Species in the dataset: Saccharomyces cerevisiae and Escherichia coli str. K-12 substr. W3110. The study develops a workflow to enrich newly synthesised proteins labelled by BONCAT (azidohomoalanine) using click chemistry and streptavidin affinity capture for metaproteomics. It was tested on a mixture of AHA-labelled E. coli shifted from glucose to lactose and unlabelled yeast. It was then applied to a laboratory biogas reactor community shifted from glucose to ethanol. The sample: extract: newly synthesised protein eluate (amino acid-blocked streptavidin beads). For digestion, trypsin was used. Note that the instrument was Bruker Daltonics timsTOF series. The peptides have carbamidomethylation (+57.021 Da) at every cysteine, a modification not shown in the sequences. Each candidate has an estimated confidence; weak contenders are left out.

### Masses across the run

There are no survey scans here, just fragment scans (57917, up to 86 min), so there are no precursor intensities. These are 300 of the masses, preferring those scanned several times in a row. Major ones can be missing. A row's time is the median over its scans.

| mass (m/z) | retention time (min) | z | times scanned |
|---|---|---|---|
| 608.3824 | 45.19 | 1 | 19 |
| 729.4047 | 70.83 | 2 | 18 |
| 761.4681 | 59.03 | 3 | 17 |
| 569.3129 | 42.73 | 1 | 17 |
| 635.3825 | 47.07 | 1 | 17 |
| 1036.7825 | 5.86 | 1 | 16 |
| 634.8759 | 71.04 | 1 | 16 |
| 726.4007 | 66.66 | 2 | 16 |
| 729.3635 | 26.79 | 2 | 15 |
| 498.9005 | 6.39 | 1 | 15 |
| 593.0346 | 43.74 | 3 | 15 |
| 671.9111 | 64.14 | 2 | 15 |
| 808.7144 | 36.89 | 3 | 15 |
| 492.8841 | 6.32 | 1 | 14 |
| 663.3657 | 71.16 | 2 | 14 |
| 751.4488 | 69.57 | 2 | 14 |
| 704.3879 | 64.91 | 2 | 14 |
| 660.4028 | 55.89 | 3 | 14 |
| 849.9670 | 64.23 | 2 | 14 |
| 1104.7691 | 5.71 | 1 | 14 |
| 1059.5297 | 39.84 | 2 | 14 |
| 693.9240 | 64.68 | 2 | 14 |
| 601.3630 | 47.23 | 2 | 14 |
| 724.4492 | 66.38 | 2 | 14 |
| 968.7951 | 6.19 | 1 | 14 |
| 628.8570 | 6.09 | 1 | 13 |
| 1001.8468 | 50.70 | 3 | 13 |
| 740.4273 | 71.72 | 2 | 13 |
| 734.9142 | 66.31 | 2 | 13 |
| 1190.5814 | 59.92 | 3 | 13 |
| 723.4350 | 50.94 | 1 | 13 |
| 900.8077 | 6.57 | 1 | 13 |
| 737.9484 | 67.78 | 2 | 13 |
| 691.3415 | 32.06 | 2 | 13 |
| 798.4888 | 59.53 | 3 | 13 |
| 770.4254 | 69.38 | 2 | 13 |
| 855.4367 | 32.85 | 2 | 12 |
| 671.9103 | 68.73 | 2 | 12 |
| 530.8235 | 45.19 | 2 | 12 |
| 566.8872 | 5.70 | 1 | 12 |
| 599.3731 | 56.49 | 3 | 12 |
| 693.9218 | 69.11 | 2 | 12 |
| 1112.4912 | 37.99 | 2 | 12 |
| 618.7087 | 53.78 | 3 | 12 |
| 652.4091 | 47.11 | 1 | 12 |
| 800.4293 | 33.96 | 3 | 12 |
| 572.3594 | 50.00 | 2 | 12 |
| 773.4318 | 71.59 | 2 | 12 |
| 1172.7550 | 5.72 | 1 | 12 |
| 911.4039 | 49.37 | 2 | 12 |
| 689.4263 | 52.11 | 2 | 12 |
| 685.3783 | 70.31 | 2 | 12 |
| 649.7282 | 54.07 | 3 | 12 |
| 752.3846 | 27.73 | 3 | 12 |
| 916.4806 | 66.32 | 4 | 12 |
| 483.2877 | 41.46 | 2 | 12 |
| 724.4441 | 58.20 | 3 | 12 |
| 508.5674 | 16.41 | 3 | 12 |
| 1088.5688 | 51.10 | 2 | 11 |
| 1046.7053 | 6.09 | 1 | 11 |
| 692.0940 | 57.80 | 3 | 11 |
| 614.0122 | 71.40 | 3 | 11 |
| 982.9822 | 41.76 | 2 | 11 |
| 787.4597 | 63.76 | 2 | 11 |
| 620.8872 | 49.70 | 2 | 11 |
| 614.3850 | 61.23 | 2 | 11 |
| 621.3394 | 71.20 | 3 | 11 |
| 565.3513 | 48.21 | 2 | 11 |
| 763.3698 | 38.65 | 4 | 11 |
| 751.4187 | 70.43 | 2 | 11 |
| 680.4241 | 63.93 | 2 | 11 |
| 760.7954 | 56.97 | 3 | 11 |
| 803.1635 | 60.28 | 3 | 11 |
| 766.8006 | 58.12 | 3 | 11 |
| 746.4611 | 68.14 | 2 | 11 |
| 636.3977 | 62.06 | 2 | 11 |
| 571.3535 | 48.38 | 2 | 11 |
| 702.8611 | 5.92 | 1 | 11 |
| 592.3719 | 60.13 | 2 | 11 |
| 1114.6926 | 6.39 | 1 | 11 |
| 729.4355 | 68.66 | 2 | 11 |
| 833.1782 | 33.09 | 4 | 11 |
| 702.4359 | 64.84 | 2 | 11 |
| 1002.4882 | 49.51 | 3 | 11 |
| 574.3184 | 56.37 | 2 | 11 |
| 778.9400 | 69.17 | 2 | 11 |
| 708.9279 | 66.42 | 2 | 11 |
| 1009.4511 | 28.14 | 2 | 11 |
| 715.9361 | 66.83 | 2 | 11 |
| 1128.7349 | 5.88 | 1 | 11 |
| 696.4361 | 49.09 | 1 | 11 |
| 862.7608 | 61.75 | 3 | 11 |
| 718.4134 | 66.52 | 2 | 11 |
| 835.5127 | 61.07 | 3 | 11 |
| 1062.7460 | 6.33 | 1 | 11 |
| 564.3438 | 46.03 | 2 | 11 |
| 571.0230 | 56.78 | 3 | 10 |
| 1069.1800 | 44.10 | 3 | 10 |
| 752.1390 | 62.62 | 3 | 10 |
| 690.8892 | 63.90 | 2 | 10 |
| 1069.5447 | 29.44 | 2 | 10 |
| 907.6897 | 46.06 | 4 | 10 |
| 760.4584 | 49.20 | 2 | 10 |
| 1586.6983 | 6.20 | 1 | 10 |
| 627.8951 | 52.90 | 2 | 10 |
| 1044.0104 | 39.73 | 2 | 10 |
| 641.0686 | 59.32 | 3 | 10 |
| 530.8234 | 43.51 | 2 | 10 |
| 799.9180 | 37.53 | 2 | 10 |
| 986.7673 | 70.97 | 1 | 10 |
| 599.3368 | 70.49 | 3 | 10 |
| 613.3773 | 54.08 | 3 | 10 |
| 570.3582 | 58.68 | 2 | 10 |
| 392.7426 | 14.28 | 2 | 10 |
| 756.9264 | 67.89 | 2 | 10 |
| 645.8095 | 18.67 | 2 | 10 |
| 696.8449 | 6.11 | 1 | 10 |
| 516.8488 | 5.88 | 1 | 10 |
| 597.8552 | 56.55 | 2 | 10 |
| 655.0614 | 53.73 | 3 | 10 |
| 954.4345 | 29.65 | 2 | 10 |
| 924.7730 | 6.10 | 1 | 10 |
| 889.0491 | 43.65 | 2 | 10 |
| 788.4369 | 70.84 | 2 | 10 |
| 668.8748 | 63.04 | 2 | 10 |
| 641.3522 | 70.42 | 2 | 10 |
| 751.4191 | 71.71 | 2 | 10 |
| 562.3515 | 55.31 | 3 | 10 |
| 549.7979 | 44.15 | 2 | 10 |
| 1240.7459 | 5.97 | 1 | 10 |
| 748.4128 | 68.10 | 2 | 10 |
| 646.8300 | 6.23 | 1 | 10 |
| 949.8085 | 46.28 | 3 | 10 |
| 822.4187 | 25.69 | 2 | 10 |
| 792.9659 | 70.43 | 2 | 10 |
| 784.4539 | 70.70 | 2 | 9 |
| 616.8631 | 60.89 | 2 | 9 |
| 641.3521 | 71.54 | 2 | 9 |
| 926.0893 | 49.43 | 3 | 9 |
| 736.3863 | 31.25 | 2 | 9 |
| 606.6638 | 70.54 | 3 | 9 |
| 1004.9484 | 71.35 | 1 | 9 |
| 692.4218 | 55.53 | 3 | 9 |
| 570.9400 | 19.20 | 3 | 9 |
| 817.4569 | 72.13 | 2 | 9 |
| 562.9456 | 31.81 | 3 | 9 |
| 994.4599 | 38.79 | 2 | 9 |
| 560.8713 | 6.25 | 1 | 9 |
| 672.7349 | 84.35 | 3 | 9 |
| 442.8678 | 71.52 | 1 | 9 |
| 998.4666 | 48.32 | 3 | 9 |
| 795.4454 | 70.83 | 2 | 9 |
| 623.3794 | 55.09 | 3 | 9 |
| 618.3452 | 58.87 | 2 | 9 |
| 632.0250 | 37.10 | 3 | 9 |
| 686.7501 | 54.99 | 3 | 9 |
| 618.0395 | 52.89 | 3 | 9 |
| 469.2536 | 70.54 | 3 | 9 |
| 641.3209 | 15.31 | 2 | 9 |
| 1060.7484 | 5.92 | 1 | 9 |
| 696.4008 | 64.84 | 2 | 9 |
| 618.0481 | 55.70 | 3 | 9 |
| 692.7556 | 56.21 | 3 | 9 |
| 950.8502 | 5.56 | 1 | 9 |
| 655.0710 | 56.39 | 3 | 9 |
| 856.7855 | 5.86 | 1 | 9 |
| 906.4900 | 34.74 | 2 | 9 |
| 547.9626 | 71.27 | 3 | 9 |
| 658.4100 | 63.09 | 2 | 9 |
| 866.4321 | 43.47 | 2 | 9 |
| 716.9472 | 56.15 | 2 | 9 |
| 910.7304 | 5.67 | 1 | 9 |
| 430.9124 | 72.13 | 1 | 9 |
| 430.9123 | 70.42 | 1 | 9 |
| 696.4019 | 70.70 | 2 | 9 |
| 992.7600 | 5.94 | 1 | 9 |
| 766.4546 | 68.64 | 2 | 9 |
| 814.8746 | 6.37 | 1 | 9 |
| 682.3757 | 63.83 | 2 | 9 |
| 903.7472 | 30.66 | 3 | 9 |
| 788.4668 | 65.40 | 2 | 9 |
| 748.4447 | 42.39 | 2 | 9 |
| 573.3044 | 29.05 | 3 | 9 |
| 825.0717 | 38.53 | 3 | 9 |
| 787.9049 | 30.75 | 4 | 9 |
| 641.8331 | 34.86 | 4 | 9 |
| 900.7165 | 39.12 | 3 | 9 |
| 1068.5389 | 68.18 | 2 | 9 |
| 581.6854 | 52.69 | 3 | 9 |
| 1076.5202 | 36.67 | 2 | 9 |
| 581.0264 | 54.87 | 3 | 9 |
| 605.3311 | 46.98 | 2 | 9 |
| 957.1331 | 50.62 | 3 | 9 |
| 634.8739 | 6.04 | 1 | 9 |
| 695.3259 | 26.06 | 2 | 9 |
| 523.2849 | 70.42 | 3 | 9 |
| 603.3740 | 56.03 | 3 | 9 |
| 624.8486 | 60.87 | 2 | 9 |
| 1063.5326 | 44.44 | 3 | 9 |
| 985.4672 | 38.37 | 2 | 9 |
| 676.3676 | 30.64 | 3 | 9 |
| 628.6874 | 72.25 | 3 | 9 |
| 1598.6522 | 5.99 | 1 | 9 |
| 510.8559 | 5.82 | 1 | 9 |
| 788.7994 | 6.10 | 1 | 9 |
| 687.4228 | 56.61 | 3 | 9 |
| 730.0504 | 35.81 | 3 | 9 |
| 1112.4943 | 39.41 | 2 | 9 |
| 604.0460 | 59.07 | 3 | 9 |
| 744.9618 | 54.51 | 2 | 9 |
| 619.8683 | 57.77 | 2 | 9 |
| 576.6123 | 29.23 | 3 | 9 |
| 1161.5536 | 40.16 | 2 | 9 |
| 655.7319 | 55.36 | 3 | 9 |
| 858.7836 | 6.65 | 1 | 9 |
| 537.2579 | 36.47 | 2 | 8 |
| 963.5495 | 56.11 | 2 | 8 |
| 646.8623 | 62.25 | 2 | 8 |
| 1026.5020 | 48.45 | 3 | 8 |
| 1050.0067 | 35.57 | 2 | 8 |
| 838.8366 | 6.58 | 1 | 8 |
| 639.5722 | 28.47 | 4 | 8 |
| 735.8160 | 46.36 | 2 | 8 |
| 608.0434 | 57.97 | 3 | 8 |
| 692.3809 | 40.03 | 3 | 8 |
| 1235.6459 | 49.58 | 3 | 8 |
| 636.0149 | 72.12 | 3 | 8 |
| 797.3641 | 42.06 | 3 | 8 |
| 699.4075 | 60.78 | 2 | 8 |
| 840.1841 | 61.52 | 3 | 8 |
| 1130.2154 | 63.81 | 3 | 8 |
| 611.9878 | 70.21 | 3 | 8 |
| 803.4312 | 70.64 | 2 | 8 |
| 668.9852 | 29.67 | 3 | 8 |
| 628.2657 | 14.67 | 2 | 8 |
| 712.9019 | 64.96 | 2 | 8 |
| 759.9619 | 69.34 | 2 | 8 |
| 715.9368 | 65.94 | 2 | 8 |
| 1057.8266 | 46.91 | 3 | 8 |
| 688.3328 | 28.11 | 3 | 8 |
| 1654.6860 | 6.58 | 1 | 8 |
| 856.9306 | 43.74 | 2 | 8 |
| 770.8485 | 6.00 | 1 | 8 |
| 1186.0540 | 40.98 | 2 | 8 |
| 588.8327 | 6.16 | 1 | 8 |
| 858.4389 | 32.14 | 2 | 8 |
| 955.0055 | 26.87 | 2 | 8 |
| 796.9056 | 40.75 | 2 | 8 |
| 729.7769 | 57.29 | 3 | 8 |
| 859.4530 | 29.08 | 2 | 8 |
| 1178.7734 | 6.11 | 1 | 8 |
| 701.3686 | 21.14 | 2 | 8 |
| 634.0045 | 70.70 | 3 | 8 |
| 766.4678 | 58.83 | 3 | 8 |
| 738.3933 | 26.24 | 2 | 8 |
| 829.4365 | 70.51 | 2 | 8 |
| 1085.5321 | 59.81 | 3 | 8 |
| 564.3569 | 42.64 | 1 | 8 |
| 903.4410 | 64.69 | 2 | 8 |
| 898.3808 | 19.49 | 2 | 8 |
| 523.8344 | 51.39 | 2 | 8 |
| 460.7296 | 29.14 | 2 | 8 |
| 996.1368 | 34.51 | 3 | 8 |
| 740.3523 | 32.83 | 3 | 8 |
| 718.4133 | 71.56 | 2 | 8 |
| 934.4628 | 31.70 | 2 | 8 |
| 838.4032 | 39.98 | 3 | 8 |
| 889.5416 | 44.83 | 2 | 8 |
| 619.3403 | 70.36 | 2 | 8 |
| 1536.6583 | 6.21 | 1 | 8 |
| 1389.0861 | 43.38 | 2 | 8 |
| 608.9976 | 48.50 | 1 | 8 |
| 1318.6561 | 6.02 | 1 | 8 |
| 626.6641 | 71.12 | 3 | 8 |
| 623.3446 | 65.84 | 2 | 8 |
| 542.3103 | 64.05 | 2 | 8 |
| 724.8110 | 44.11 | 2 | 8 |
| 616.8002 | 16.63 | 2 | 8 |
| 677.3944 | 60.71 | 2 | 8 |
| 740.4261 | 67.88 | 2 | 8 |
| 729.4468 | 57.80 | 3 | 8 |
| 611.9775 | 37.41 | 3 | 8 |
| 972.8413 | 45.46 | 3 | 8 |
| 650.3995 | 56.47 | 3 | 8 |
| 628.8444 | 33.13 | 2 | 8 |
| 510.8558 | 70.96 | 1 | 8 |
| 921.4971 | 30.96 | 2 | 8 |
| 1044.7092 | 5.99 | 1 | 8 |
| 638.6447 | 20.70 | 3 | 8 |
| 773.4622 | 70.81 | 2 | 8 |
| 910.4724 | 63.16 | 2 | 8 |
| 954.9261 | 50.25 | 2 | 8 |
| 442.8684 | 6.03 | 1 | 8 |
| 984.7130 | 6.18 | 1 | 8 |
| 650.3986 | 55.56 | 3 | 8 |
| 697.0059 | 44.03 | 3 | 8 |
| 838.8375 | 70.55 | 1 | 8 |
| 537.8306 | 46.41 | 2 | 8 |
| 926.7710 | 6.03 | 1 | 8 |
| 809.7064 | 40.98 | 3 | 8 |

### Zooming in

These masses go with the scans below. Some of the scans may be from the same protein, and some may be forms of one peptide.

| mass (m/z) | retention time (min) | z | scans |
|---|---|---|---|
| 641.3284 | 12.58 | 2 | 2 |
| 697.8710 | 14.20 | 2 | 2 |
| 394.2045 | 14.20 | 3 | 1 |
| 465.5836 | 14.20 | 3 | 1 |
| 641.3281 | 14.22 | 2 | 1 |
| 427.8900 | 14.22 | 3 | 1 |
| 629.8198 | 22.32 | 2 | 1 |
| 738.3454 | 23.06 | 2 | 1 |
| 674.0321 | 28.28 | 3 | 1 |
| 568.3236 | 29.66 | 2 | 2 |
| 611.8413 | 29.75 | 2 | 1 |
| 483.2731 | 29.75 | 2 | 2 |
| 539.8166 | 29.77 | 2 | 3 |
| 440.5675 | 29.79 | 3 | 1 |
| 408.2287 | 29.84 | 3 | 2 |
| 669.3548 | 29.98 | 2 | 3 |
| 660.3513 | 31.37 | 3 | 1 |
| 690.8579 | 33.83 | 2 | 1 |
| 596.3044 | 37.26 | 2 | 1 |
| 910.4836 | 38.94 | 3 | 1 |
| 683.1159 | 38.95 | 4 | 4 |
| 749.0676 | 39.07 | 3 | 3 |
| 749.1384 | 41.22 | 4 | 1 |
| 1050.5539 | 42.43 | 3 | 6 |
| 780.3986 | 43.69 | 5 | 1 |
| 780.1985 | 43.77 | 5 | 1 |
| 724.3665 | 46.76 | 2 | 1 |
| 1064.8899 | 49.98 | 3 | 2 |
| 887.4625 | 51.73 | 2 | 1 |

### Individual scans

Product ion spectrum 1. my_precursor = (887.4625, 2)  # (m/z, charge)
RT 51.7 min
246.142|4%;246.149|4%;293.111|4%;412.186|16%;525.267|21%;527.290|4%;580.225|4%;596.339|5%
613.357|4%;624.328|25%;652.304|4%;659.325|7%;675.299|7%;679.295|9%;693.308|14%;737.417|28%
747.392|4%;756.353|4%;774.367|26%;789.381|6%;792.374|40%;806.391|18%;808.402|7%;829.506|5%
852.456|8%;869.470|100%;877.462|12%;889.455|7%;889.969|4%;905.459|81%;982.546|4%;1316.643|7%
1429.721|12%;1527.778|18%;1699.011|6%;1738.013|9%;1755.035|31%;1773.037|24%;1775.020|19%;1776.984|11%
Putative peptide: VGTYEELIPQADLVIN, 0.90
From: Ketol-acid reductoisomerase (NADP(+)) (ilvC, P05793)
Fragment annotation:
246.14,y2
293.11,int YE
525.27,int PQADL
624.33,int PQADLV
679.30,b6
774.37,b7-H2O
792.37,b7
852.46,y8-NH3
869.47,y8
877.46,a8
905.46,b8
982.55,y9
1316.64,b12
1429.72,b13

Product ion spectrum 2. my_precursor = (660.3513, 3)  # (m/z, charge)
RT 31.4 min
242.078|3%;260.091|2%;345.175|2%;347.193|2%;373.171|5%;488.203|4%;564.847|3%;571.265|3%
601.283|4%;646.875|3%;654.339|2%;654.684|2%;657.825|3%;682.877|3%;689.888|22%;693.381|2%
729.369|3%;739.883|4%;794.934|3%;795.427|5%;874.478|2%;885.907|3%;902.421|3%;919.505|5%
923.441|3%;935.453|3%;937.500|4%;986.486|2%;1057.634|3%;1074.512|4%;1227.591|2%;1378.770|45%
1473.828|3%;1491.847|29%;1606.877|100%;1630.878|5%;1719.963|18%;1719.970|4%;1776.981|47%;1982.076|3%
Putative peptide: DSGLDISYALRKEAIAEK, 0.90
From: Ketol-acid reductoisomerase (NADP(+)) (ilvC, P05793)
Fragment annotation:
242.08,b3-H2O
260.09,b3
345.18,a4
347.19,y3
373.17,b4
488.20,b5
564.85,y10^2+
601.28,b6
654.68,prec-NH3^3+
689.89,y12^2+
794.93,y14-H2O^2+
795.43,y14-NH3^2+
1057.63,y9
1378.77,y12
1473.83,y13-H2O
1491.85,y13
1606.88,y14
1719.96,y15
1776.98,y16

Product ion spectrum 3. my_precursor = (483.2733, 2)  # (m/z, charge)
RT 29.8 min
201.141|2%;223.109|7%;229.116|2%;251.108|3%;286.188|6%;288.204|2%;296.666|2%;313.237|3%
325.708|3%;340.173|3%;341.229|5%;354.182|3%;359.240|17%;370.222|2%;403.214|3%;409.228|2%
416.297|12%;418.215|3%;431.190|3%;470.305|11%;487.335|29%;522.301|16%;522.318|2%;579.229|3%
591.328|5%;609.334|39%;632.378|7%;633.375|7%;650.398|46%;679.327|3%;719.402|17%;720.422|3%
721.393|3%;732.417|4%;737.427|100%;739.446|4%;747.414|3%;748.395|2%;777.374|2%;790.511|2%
Putative peptide: DISYALRK, 0.98
From: Ketol-acid reductoisomerase (NADP(+)) (ilvC, P05793)
Fragment annotation:
229.12,b2
286.19,y2-NH3
341.23,int ALR
416.30,y3
470.31,y4-NH3
487.34,y4
633.38,y5-NH3
650.40,y5
737.43,y6

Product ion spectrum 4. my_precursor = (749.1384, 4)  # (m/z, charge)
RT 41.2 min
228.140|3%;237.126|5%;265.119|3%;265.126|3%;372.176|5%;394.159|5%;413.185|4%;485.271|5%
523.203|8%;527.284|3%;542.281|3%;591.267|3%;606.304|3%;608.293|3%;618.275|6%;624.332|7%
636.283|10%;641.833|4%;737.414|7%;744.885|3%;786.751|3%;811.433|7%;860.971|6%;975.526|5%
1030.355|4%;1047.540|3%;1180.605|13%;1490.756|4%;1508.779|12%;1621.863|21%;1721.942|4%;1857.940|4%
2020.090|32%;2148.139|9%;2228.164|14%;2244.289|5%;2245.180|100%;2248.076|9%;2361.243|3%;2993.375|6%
Putative peptide: TYEELIPQADLVINLTPDKQHSDVVR, 0.90
From: Ketol-acid reductoisomerase (NADP(+)) (ilvC, P05793)
Fragment annotation:
237.13,a2
265.12,b2
372.18,int EEL
394.16,b3
523.20,b4
542.28,y9^2+
608.29,a5
618.28,b5-H2O
624.33,int PQADLV
636.28,b5
744.89,prec-NH3^4+
786.75,y21^3+
811.43,y14^2+
860.97,y15^2+
1180.61,y10
1490.76,y13-H2O
1508.78,y13
1621.86,y14
2020.09,y18
2148.14,y19
2228.16,y20-NH3
2245.18,y20

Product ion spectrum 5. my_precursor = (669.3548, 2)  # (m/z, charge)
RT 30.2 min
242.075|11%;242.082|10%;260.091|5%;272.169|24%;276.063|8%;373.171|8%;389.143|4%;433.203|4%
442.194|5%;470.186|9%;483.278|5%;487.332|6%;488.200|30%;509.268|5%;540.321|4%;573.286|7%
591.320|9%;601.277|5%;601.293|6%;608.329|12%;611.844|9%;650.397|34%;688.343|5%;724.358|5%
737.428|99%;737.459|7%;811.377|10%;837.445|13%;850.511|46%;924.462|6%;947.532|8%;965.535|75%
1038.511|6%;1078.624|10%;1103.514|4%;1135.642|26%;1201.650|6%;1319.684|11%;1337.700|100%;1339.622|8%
Relative to scan 3, this peptide measures about 372.16 Da heavier. Recurring here: that scan's y4, y5 and y6. Shifted by that mass: scan 3's b2 to 601.28 (b6 here).
Putative peptide: DSGLDISYALRK, 0.99
From: Ketol-acid reductoisomerase (NADP(+)) (ilvC, P05793)
Fragment annotation:
242.08,b3-H2O
260.09,b3
373.17,b4
470.19,b5-H2O
483.28,y8^2+
487.33,y4
488.20,b5
573.29,a6
601.28,b6
611.84,y11^2+
650.40,y5
737.43,y6
850.51,y7
947.53,y8-H2O
965.54,y8
1078.62,y9
1135.64,y10
1337.70,prec

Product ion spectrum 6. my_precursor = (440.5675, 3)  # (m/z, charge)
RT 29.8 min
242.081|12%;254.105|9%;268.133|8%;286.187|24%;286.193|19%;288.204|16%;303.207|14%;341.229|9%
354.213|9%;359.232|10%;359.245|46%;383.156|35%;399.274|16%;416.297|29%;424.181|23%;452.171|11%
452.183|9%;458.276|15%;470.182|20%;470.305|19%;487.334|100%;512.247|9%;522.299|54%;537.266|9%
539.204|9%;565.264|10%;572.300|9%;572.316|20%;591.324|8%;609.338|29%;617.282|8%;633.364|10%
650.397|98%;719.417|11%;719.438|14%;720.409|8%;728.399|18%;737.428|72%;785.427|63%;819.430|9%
Putative peptide: DSGLD[Dehydrated]ISYALRK, 0.35 / DS[Dehydrated]GLDISYALRK, 0.35 / D[Dehydrated]SGLDISYALRK, 0.20
The site of the modification is ambiguous.
From: Ketol-acid reductoisomerase (NADP(+)) (ilvC, P05793)
Fragment annotation for the first candidate:
286.19,y2-NH3
341.23,int ALR
399.27,y3-NH3
416.30,y3
470.18,b5
470.31,y4-NH3
487.33,y4
522.30,y9-NH3^2+
565.26,b6-H2O
633.36,y5-NH3
650.40,y5
719.42,y6-H2O
720.41,y6-NH3
737.43,y6

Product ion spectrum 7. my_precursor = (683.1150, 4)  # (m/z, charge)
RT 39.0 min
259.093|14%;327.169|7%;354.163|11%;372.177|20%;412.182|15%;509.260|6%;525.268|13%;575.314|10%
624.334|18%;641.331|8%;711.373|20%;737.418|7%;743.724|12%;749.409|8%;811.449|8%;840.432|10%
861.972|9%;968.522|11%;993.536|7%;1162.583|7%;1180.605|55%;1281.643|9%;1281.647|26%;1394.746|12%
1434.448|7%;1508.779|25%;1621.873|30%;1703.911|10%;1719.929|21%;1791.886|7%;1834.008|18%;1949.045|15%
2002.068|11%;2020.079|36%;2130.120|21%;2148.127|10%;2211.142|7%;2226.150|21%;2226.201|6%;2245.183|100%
Relative to scan 4, this peptide measures about 264.09 Da lighter. Recurring here: scan 4's y10, y13, y14, y14^2+, y18, y19 and y20.
Putative peptide: EELIPQADLVINLTPDKQHSDVVR, 0.99
From: Ketol-acid reductoisomerase (NADP(+)) (ilvC, P05793)
Fragment annotation:
259.09,b2
354.16,b3-H2O
372.18,b3
412.18,int PQAD
525.27,int PQADL
575.31,y5
624.33,int PQADLV
641.33,y11^2+
811.45,y14^2+
840.43,y7
968.52,y8
1162.58,y10-H2O
1180.61,y10
1281.65,y11
1394.75,y12
1508.78,y13
1621.87,y14
1703.91,y15-NH3
1834.01,y16
1949.05,y17
2002.07,y18-H2O
2020.08,y18
2130.12,y19-H2O
2148.13,y19
2245.18,y20

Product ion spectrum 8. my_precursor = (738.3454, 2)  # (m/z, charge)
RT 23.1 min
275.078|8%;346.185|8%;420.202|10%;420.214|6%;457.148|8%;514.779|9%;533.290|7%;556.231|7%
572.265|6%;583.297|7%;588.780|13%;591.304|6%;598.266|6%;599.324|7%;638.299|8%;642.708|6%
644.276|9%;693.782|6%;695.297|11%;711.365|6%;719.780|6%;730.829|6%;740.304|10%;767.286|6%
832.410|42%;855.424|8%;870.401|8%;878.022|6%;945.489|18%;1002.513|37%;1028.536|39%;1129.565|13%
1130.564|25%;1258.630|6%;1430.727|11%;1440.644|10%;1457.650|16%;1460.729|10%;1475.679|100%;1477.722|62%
Putative peptide: GCGAQGLNQGLNMR, 0.99
From: Ketol-acid reductoisomerase (NADP(+)) (ilvC, P05793)
Fragment annotation:
275.08,b3
420.20,y3
457.15,b5-NH3
533.29,y4
644.28,b7
740.30,b8-H2O
832.41,y7
945.49,y8
1002.51,y9
1130.56,y10
1258.63,y12
1475.68,prec

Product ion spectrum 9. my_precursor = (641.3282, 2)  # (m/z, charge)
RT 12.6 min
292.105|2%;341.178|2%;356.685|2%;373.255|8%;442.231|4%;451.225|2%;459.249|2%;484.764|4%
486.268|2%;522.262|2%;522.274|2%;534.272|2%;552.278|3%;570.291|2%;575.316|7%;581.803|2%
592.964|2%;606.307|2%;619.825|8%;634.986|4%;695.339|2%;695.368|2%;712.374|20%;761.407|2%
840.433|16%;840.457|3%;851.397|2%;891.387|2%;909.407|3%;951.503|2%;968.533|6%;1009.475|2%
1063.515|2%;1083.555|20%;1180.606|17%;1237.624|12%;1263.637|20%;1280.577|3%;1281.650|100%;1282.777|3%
Relative to scan 7, the neutral mass is about 1447.79 Da lighter. Shared peaks include scan 7's y5, y7, y8 and y10.
Putative peptide: TPDKQHSDVVR, 0.99
From: Ketol-acid reductoisomerase (NADP(+)) (ilvC, P05793)
Fragment annotation:
356.69,y6^2+
373.26,y3
442.23,b4
484.76,y8^2+
552.28,b5-H2O
570.29,b5
575.32,y5
581.80,y10-H2O^2+
695.34,y6-NH3
712.37,y6
840.43,y7
891.39,b8-H2O
909.41,b8
951.50,y8-NH3
968.53,y8
1083.56,y9
1180.61,y10
1281.65,prec

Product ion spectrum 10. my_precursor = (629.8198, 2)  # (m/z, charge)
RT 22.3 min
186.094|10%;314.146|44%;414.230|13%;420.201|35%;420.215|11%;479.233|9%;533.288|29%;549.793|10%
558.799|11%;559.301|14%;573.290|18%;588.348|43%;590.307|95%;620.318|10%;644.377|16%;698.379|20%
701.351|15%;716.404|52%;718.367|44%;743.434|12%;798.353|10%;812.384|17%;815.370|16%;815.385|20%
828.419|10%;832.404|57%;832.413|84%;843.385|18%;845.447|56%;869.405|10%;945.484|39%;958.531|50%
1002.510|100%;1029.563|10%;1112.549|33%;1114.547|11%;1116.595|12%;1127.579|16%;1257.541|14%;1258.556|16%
Against scan 8, the neutral mass is about 217.05 Da lighter. Shared peaks include that scan's y3, y4, y7, y8 and y9.
Putative peptide: GAQGLNQGLNMR, 0.99
From: Ketol-acid reductoisomerase (NADP(+)) (ilvC, P05793)
Fragment annotation:
314.15,b4
420.20,y3
533.29,y4
573.29,y5-NH3
590.31,y5
701.35,y6-NH3
718.37,y6
815.39,y7-NH3
832.41,y7
945.48,y8
1002.51,y9

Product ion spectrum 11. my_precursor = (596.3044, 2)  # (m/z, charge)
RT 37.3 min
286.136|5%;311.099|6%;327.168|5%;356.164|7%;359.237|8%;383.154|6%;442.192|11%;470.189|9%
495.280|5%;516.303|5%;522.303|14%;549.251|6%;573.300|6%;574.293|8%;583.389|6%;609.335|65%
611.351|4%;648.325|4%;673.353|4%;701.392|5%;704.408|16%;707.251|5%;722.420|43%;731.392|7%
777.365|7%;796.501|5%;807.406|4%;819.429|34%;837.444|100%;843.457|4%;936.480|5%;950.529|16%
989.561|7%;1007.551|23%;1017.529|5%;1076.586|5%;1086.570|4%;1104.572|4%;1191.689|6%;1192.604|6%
Putative peptide: unknown

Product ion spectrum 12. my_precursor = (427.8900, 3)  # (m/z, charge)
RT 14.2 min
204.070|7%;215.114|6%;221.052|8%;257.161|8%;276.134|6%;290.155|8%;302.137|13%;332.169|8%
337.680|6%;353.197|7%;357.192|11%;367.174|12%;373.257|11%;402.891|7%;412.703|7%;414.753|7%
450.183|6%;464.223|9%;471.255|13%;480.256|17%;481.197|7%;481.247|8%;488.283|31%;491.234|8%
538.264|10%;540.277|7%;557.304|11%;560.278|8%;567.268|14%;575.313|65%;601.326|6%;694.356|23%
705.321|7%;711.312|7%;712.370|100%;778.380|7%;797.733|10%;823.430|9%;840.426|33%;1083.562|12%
Same neutral mass as scan 9, at another charge, but 2 min later. Shared peaks include scan 9's y3, y5, y6, y7 and y9.
Putative peptide: TPDKQHSDVVR, 0.99
From: Ketol-acid reductoisomerase (NADP(+)) (ilvC, P05793)
Fragment annotation:
257.16,y2-NH3
302.14,int SDV
373.26,y3
471.26,y4-NH3
488.28,y4
557.30,y5-H2O
575.31,y5
694.36,y6-H2O
712.37,y6
840.43,y7
1083.56,y9

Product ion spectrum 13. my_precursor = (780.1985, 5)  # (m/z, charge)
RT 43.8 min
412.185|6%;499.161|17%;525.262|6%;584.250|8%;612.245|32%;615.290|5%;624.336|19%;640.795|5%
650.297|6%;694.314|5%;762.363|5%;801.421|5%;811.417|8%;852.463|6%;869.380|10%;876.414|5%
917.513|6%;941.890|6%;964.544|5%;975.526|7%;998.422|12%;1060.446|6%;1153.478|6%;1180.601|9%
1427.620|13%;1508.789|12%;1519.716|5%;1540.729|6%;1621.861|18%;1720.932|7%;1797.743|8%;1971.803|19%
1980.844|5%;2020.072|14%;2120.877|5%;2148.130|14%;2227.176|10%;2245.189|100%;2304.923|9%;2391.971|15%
Relative to scan 4, this peptide measures about 903.43 Da heavier. Shared peaks include scan 4's y10, y13, y14, y18, y19 and y20.
Putative peptide: ATENGFKVGTYEELIPQADLVINLTPDKQHSDVVR, 0.60 / none of these, 0.40
From: Ketol-acid reductoisomerase (NADP(+)) (ilvC, P05793), if the peptide is right
Fragment annotation:
412.19,int PQAD
525.26,int PQADL
624.34,int PQADLV
640.80,b12-NH3^2+
852.46,y15-NH3^2+
917.51,y16^2+
1180.60,y10
1508.79,y13
1621.86,y14
1720.93,y15
2020.07,y18
2148.13,y19
2227.18,y20-H2O
2245.19,y20

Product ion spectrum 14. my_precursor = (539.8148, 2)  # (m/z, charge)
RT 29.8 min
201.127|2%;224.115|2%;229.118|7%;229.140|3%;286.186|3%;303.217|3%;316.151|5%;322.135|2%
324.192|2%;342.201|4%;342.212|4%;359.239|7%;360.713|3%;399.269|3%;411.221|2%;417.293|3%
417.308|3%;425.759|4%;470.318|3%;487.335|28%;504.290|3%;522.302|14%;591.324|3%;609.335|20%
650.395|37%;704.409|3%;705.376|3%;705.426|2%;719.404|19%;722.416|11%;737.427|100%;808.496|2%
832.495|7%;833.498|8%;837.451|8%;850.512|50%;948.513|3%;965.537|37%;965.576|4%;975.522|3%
Compared with scan 3, this peptide measures about 113.08 Da heavier. Recurring here: scan 3's y4, y5 and y6. Shifted by that mass: that scan's b2 to 342.20 (b3 here).
Putative peptide: LDISYALRK, 0.99
From: Ketol-acid reductoisomerase (NADP(+)) (ilvC, P05793)
Fragment annotation:
229.12,b2
286.19,y2-NH3
316.15,int DIS
324.19,b3-H2O
342.20,b3
399.27,y3-NH3
411.22,b4-H2O
425.76,y7^2+
487.34,y4
504.29,int YALR
650.40,y5
737.43,y6
832.50,y7-H2O
850.51,y7
948.51,y8-NH3
965.54,y8

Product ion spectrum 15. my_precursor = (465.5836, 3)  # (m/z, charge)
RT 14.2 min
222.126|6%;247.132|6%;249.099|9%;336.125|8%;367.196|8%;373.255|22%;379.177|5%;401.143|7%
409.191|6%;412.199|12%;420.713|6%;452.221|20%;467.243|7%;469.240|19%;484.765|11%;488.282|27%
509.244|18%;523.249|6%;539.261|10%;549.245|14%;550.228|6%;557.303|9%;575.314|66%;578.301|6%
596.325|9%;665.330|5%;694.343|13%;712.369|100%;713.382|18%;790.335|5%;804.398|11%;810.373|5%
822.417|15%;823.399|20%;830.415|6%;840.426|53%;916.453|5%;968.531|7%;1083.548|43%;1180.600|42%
Against scan 12, the neutral mass is about 113.08 Da heavier. Shared peaks include that scan's y3, y4, y5, y6, y7 and y9.
Putative peptide: LTPDKQHSDVVR, 0.99
From: Ketol-acid reductoisomerase (NADP(+)) (ilvC, P05793)
Fragment annotation:
373.26,y3
412.20,y7-NH3^2+
420.71,y7^2+
469.24,int PDKQ
484.77,y8^2+
488.28,y4
509.24,int DKQH
557.30,y5-H2O
575.31,y5
712.37,y6
822.42,y7-H2O
823.40,y7-NH3
840.43,y7
968.53,y8
1083.55,y9
1180.60,y10

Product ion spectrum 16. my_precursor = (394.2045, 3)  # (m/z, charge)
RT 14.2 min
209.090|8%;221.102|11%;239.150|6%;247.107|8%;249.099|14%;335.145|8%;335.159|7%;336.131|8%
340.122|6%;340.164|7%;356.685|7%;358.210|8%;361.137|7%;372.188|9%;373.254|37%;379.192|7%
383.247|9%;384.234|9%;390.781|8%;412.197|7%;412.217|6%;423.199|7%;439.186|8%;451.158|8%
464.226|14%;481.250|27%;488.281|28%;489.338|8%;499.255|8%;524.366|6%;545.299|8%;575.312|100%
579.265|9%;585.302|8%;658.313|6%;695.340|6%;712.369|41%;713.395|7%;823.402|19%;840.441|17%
Relative to scan 9, this peptide measures about 101.05 Da lighter. The peaks in common include scan 9's y3, y5, y6 and y6^2+.
Putative peptide: PDKQHSDVVR, 0.99
From: Ketol-acid reductoisomerase (NADP(+)) (ilvC, P05793)
Fragment annotation:
340.12,int HSD
356.69,y6^2+
372.19,int DKQ
373.25,y3
481.25,int KQHS
488.28,y4
575.31,y5
695.34,y6-NH3
712.37,y6
823.40,y7-NH3

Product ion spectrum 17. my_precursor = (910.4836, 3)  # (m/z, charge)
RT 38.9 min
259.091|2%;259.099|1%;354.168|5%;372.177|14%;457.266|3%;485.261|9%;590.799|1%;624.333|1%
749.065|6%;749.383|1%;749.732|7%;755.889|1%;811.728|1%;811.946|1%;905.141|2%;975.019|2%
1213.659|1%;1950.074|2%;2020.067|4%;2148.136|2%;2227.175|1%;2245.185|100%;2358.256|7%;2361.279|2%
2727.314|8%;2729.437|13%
Same neutral mass as scan 7, in a different charge state and at about the same time. Shared peaks include scan 7's b2, b3, y18, y19 and y20.
Putative peptide: EELIPQADLVINLTPDKQHSDVVR, 0.90
From: Ketol-acid reductoisomerase (NADP(+)) (ilvC, P05793)
Fragment annotation:
259.09,b2
354.17,b3-H2O
372.18,b3
457.27,a4
485.26,b4
590.80,y10^2+
624.33,int PQADLV
975.02,y17^2+
2020.07,y18
2148.14,y19
2227.18,y20-H2O
2245.19,y20
2358.26,y21
2729.44,prec

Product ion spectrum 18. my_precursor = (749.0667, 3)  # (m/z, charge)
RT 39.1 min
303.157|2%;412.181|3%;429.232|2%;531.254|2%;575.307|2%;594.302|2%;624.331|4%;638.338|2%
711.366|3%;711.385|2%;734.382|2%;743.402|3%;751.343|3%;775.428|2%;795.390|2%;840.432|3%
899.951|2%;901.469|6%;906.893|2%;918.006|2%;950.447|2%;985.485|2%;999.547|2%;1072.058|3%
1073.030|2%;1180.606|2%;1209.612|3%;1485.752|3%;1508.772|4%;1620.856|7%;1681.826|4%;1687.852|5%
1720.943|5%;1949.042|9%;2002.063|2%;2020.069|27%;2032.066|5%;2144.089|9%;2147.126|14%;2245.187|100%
Relative to scan 7, the neutral mass is about 484.25 Da lighter. Shared peaks include scan 7's y5, y7, y10, y13, y17 and y18.
Putative peptide: PQADLVINLTPDKQHSDVVR, 0.90
From: Ketol-acid reductoisomerase (NADP(+)) (ilvC, P05793)
Fragment annotation:
412.18,b4
575.31,y5
624.33,b6
743.40,prec-NH3^3+
840.43,y7
1180.61,y10
1508.77,y13
1720.94,y15
1949.04,y17
2002.06,y18-H2O
2020.07,y18
2245.19,prec

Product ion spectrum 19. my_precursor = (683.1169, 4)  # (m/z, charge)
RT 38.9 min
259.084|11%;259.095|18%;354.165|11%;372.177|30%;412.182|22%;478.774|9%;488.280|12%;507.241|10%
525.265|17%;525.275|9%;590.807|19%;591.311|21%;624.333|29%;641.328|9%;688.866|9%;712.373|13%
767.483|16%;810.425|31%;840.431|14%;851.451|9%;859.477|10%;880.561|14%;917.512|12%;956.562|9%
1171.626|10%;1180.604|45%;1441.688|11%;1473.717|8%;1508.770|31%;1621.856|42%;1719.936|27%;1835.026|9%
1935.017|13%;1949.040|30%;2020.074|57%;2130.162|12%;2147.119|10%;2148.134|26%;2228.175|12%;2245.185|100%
Same precursor as scan 7 and at about the same time. Shared peaks include that scan's y10, y11^2+, y13, y14, y17, y18, y19 and y20.
Putative peptide: EELIPQADLVINLTPDKQHSDVVR, 0.99
From: Ketol-acid reductoisomerase (NADP(+)) (ilvC, P05793)
Fragment annotation:
259.10,b2
354.17,b3-H2O
372.18,b3
412.18,int PQAD
488.28,y4
525.27,int PQADL
590.81,y10^2+
591.31,y10^2+ 13C
624.33,int PQADLV
641.33,y11^2+
688.87,y12-H2O^2+
712.37,y6
840.43,y7
917.51,y16^2+
1180.60,y10
1508.77,y13
1621.86,y14
1949.04,y17
2020.07,y18
2148.13,y19
2228.18,y20-NH3
2245.19,y20

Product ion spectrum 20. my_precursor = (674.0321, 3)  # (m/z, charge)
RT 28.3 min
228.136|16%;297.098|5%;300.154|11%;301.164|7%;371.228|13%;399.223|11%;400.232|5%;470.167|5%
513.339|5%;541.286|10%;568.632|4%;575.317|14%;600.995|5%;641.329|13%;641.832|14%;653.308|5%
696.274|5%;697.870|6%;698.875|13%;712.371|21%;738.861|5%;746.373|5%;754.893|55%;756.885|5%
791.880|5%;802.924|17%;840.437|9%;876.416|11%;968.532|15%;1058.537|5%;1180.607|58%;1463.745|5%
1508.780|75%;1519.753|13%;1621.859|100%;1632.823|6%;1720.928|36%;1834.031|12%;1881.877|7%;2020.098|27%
Against scan 18, this peptide measures about 225.10 Da lighter. The peaks in common include that scan's y5, y7, y10, y13 and y15. Shifted by that mass: scan 18's b6 to 399.22 (b4 here).
Putative peptide: ADLVINLTPDKQHSDVVR, 0.99
From: Ketol-acid reductoisomerase (NADP(+)) (ilvC, P05793)
Fragment annotation:
228.14,int IN
300.15,b3
371.23,a4
399.22,b4
575.32,y5
641.33,y11^2+
641.83,y11^2+ 13C
697.87,y12^2+
712.37,y6
746.37,y13-NH3^2+
754.89,y13^2+
802.92,y14-NH3^2+
840.44,y7
968.53,y8
1180.61,y10
1508.78,y13
1621.86,y14
1720.93,y15
1834.03,y16

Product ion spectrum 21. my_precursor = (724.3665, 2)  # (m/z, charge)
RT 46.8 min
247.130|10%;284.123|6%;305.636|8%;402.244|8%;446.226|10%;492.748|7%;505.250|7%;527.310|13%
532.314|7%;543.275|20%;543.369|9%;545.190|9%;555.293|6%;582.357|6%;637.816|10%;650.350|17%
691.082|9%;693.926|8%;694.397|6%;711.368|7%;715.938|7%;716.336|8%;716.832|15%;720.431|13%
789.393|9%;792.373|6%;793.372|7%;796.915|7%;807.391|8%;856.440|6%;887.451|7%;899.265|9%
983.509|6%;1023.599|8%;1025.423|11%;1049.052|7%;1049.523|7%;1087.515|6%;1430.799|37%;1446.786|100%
Putative peptide: VGTYEELIPQADL, 0.85 / none of these, 0.15
From: Ketol-acid reductoisomerase (NADP(+)) (ilvC, P05793)
Fragment annotation:
247.13,y2
446.23,y4
543.28,y5
792.37,b7
887.45,b8-H2O

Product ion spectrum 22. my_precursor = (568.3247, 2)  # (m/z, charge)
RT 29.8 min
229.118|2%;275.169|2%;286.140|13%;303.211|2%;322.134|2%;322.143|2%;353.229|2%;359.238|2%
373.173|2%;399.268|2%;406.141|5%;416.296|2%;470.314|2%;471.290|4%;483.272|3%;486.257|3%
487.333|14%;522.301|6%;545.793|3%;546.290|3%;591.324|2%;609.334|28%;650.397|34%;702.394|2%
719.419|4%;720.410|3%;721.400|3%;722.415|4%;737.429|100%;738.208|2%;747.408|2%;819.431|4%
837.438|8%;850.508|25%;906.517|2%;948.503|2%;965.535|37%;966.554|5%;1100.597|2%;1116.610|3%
Compared with scan 14, this peptide measures about 57.02 Da heavier. Shared peaks include scan 14's y4, y5, y6, y7 and y8. Shifted by that mass: scan 14's b2 to 286.14 (b3 here).
Putative peptide: GLDISYALRK, 0.99
From: Ketol-acid reductoisomerase (NADP(+)) (ilvC, P05793)
Fragment annotation:
229.12,int LD
286.14,b3
303.21,y2
399.27,y3-NH3
416.30,y3
470.31,y4-NH3
483.27,y8^2+
486.26,b5
487.33,y4
650.40,y5
719.42,y6-H2O
720.41,y6-NH3
737.43,y6
850.51,y7
948.50,y8-NH3
965.54,y8

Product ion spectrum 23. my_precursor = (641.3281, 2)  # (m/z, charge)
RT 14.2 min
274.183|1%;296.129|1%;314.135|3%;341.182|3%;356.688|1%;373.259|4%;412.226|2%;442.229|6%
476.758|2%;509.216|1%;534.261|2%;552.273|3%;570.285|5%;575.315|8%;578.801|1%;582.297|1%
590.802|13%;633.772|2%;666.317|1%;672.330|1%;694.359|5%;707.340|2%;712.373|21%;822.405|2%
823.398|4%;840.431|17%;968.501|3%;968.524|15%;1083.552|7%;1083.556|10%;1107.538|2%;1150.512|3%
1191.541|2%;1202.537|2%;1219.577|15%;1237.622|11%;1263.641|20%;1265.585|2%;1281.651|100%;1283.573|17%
Same precursor as scan 9, but 2 min later. Shared peaks include scan 9's b5, y3, y5, y6, y6^2+, y7, y8 and y9.
Putative peptide: TPDKQHSDVVR, 0.99
From: Ketol-acid reductoisomerase (NADP(+)) (ilvC, P05793)
Fragment annotation:
274.18,y2
296.13,b3-H2O
314.14,b3
341.18,int PDK
356.69,y6^2+
373.26,y3
442.23,b4
552.27,b5-H2O
570.29,b5
575.32,y5
582.30,y10-NH3^2+
590.80,y10^2+
694.36,y6-H2O
707.34,b6
712.37,y6
822.41,y7-H2O
823.40,y7-NH3
840.43,y7
968.52,y8
1083.56,y9
1107.54,b10
1281.65,prec

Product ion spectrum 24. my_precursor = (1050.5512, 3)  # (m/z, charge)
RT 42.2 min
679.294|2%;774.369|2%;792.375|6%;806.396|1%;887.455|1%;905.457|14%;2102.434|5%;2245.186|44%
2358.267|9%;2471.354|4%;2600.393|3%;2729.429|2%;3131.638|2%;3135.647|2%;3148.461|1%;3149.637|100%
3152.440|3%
Relative to scan 19, this peptide measures about 420.19 Da heavier. Shared peaks include scan 19's y20. Moved by the same mass: that scan's b2 to 679.29 (b6 here), b3 to 792.38 (b7 here).
Putative peptide: VGTYEELIPQADLVINLTPDKQHSDVVR, 0.60 / none of these, 0.40
From: Ketol-acid reductoisomerase (NADP(+)) (ilvC, P05793), if the peptide is right
Fragment annotation:
679.29,b6
774.37,b7-H2O
792.38,b7
887.46,b8-H2O
905.46,b8
2245.19,y20
2358.27,y21
2471.35,y22
2600.39,y23
2729.43,y24
3149.64,prec

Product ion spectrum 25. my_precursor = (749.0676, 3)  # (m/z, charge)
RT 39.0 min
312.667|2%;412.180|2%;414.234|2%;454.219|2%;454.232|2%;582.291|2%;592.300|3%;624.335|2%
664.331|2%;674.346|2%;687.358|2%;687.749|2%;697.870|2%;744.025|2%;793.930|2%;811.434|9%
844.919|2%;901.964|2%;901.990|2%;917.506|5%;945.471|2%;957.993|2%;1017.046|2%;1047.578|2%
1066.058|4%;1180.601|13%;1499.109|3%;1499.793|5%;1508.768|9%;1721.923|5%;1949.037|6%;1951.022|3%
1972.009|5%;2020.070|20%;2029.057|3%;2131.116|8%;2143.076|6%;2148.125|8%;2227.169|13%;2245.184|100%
Same precursor as scan 18 and at about the same time. Shared peaks include scan 18's b4, b6, y10, y13, y17 and y18.
Putative peptide: PQADLVINLTPDKQHSDVVR, 0.90
From: Ketol-acid reductoisomerase (NADP(+)) (ilvC, P05793)
Fragment annotation:
412.18,b4
582.29,y10-NH3^2+
624.34,b6
697.87,y12^2+
811.43,y14^2+
917.51,y16^2+
1047.58,b10-H2O
1066.06,y19-NH3^2+
1180.60,y10
1508.77,y13
1949.04,y17
1972.01,b18
2020.07,y18
2131.12,y19-NH3
2148.13,y19
2245.18,prec

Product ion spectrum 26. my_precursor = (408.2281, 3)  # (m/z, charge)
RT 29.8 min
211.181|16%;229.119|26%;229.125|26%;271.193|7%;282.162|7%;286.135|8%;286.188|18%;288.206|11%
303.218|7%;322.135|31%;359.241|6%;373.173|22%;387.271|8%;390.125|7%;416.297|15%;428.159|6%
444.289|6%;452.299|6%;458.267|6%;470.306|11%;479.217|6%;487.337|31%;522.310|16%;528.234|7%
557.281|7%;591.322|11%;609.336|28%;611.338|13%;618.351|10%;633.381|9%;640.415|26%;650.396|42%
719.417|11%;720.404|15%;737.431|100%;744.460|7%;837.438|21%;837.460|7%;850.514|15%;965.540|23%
Relative to scan 22, the neutral mass is about 87.03 Da heavier. The peaks in common include scan 22's y2, y3, y4, y5, y6, y7 and y8. Shifted by that mass: scan 22's b3 to 373.17 (b4 here).
Putative peptide: SGLDISYALRK, 0.99
From: Ketol-acid reductoisomerase (NADP(+)) (ilvC, P05793)
Fragment annotation:
229.12,int LD
286.19,y2-NH3
303.22,y2
373.17,b4
416.30,y3
470.31,y4-NH3
479.22,int DISY
487.34,y4
633.38,y5-NH3
650.40,y5
719.42,y6-H2O
720.40,y6-NH3
737.43,y6
850.51,y7
965.54,y8

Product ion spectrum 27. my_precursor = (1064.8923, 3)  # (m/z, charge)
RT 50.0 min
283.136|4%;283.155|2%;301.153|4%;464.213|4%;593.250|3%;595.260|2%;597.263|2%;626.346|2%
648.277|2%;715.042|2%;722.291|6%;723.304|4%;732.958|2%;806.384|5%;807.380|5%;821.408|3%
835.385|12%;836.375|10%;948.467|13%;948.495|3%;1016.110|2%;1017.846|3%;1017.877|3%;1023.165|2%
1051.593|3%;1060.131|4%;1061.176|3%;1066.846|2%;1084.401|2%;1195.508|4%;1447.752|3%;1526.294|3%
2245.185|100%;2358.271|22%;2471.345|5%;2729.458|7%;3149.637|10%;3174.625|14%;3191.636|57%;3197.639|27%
Putative peptide: [Carbamyl]-VGTYEELIPQADLVINLTPDKQHSDVVR, 0.40 / none of these, 0.60
From: Ketol-acid reductoisomerase (NADP(+)) (ilvC, P05793), if the peptide is right
Fragment annotation:
283.14,b3-H2O
301.15,b3
464.21,b4
593.25,b5
722.29,b6
835.39,b7
948.47,b8
2245.19,y20
2358.27,y21
2471.35,y22
2729.46,y24

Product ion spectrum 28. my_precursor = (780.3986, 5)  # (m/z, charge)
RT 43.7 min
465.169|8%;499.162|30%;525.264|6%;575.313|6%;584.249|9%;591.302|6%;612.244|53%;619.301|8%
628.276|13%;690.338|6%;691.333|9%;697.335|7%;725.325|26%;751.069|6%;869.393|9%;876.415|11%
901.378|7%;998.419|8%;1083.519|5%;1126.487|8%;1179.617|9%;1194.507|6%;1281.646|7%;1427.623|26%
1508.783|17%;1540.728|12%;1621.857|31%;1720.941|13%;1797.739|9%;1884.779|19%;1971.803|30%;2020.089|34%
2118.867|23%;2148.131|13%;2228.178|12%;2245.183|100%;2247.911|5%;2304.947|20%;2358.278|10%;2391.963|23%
Relative to scan 4, this peptide measures about 904.43 Da heavier. Recurring here: that scan's y13, y14, y18, y19 and y20. Moved by the same mass: scan 4's b4 to 1427.62 (b13 here), b5 to 1540.73 (b14 here).
Putative peptide: ATEN[Deamidated]GFKVGTYEELIPQADLVINLTPDKQHSDVVR, 0.75 / none of these, 0.25
From: Ketol-acid reductoisomerase (NADP(+)) (ilvC, P05793), if the peptide is right
Fragment annotation:
525.26,int PQADL
575.31,y5
1281.65,y11
1427.62,b13
1508.78,y13
1540.73,b14
1621.86,y14
1720.94,y15
2020.09,y18
2148.13,y19
2228.18,y20-NH3
2245.18,y20
2358.28,y21

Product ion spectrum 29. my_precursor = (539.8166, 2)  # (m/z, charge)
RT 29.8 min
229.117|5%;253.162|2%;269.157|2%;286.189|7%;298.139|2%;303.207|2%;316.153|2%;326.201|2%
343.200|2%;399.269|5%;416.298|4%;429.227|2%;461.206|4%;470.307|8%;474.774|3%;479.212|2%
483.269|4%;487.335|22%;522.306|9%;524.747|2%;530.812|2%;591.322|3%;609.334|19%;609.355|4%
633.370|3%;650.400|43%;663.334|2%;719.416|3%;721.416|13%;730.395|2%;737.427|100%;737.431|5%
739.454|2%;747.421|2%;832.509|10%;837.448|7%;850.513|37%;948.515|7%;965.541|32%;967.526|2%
Same precursor as scan 14 and at about the same time. The peaks in common include scan 14's b2, y4, y5, y6, y7 and y8.
Putative peptide: LDISYALRK, 0.99
From: Ketol-acid reductoisomerase (NADP(+)) (ilvC, P05793)
Fragment annotation:
229.12,b2
286.19,y2-NH3
399.27,y3-NH3
416.30,y3
470.31,y4-NH3
479.21,int DISY
483.27,y8^2+
487.34,y4
530.81,prec-H2O^2+
633.37,y5-NH3
650.40,y5
663.33,b6
719.42,y6-H2O
737.43,y6
832.51,y7-H2O
850.51,y7
948.52,y8-NH3
965.54,y8

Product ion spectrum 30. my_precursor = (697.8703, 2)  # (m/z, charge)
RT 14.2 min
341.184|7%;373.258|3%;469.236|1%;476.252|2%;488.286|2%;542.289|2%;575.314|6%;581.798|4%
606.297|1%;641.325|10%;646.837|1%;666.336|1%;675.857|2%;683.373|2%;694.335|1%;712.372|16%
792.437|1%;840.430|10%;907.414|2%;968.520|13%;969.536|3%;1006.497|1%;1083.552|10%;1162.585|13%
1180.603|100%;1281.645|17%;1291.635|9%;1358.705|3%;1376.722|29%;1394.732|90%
The same neutral mass as scan 15, at another charge and at about the same time. Shared peaks include that scan's y3, y4, y5, y6, y7, y8, y9 and y10.
Putative peptide: LTPDKQHSDVVR, 0.99
From: Ketol-acid reductoisomerase (NADP(+)) (ilvC, P05793)
Fragment annotation:
373.26,y3
469.24,int PDKQ
476.25,y8-NH3^2+
488.29,y4
542.29,y9^2+
575.31,y5
581.80,y10-H2O^2+
606.30,int PDKQH
641.33,y11^2+
666.34,b6-NH3
683.37,b6
712.37,y6
840.43,y7
968.52,y8
1083.55,y9
1162.59,y10-H2O
1180.60,y10
1281.65,y11
1394.73,prec

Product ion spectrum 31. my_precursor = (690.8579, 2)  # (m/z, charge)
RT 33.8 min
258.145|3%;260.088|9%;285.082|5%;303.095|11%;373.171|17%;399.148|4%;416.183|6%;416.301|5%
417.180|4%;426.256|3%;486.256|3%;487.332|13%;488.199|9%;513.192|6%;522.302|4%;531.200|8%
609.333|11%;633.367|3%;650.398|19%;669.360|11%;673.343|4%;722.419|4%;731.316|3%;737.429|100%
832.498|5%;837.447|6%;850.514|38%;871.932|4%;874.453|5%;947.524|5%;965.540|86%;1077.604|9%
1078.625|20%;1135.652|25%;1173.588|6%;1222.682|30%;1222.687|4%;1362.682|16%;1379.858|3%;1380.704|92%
Compared with scan 5, this peptide measures about 43.01 Da heavier. The peaks in common include scan 5's y4, y5, y6, y7, y8, y9 and y10. Moved by the same mass: that scan's b3 to 303.10, b4 to 416.18, b5 to 531.20.
Putative peptide: [Carbamyl]-DSGLDISYALRK, 0.85 / none of these, 0.15
From: Ketol-acid reductoisomerase (NADP(+)) (ilvC, P05793)
Fragment annotation:
258.15,int SGL
285.08,b3-H2O
303.10,b3
373.17,int SGLD
416.18,b4
416.30,y3
487.33,y4
513.19,b5-H2O
531.20,b5
633.37,y5-NH3
650.40,y5
731.32,b7
737.43,y6
832.50,y7-H2O
850.51,y7
947.52,y8-H2O
965.54,y8
1078.63,y9
1135.65,y10
1222.68,y11
1380.70,prec

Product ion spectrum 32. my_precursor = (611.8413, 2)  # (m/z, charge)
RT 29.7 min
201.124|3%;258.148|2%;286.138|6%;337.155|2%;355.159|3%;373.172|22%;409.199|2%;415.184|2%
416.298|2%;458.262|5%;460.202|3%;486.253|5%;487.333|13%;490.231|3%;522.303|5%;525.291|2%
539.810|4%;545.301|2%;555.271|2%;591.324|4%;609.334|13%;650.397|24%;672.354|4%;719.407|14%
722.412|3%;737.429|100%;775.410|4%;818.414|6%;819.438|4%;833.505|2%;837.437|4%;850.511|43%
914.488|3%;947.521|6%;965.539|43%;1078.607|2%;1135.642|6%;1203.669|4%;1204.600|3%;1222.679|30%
Same neutral mass as scan 26, at another charge and at about the same time. Recurring here: that scan's b4, y3, y4, y5, y6, y7 and y8.
Putative peptide: SGLDISYALRK, 0.99
From: Ketol-acid reductoisomerase (NADP(+)) (ilvC, P05793)
Fragment annotation:
201.12,int IS
258.15,b3
286.14,int GLD
355.16,b4-H2O
373.17,b4
416.30,y3
458.26,a5
486.25,b5
487.33,y4
539.81,y9^2+
555.27,b6-H2O
650.40,y5
737.43,y6
850.51,y7
947.52,y8-H2O
965.54,y8
1135.64,y10
1222.68,prec

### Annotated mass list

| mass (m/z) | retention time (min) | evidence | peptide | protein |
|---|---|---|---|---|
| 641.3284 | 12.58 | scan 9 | TPDKQHSDVVR | ilvC |
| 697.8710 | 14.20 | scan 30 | LTPDKQHSDVVR | ilvC |
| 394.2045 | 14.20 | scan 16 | PDKQHSDVVR | ilvC |
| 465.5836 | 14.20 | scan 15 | LTPDKQHSDVVR | ilvC |
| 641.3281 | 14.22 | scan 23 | TPDKQHSDVVR | ilvC |
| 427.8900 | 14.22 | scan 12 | TPDKQHSDVVR | ilvC |
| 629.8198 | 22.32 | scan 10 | GAQGLNQGLNMR | ilvC |
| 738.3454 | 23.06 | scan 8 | GCGAQGLNQGLNMR | ilvC |
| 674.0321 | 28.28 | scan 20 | ADLVINLTPDKQHSDVVR | ilvC |
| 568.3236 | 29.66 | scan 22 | GLDISYALRK | ilvC |
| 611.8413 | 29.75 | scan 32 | SGLDISYALRK | ilvC |
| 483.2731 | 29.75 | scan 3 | DISYALRK | ilvC |
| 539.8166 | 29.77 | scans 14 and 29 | LDISYALRK | ilvC |
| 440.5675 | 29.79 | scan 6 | DSGLD[Dehydrated]ISYALRK (site uncertain) | ilvC |
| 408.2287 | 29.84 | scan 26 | SGLDISYALRK | ilvC |
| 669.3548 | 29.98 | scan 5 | DSGLDISYALRK | ilvC |
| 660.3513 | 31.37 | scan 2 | DSGLDISYALRKEAIAEK | ilvC |
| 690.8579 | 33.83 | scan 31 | [Carbamyl]-DSGLDISYALRK | ilvC |
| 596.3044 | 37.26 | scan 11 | unlabelled | - |
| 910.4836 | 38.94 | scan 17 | EELIPQADLVINLTPDKQHSDVVR | ilvC |
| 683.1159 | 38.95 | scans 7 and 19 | EELIPQADLVINLTPDKQHSDVVR | ilvC |
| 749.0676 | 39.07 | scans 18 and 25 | PQADLVINLTPDKQHSDVVR | ilvC |
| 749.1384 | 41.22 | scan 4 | TYEELIPQADLVINLTPDKQHSDVVR | ilvC |
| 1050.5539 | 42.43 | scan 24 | VGTYEELIPQADLVINLTPDKQHSDVVR (uncertain) | ilvC, if the peptide is right |
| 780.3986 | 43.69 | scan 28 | ATEN[Deamidated]GFKVGTYEELIPQADLVINLTPDKQHSDVVR (uncertain) | ilvC, if the peptide is right |
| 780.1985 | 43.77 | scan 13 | ATENGFKVGTYEELIPQADLVINLTPDKQHSDVVR (uncertain) | ilvC, if the peptide is right |
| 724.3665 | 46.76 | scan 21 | VGTYEELIPQADL | ilvC |
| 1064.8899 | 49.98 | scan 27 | [Carbamyl]-VGTYEELIPQADLVINLTPDKQHSDVVR (only a guess) | ilvC, if the peptide is right |
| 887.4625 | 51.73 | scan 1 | VGTYEELIPQADLVIN | ilvC |

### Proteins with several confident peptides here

- Scans 1, 2, 3, 4, 5, 6, 7, 8, 9, 10, 12, 14, 15, 16, 17, 18, 19, 20, 21, 22, 23, 25, 26, 29, 30, 31 and 32: 17 peptides of Ketol-acid reductoisomerase (NADP(+)) (ilvC, P05793). These scans cover residues 44-75 and 89-116 of its 491 residues. Scans 13, 24, 27 and 28 may belong here too.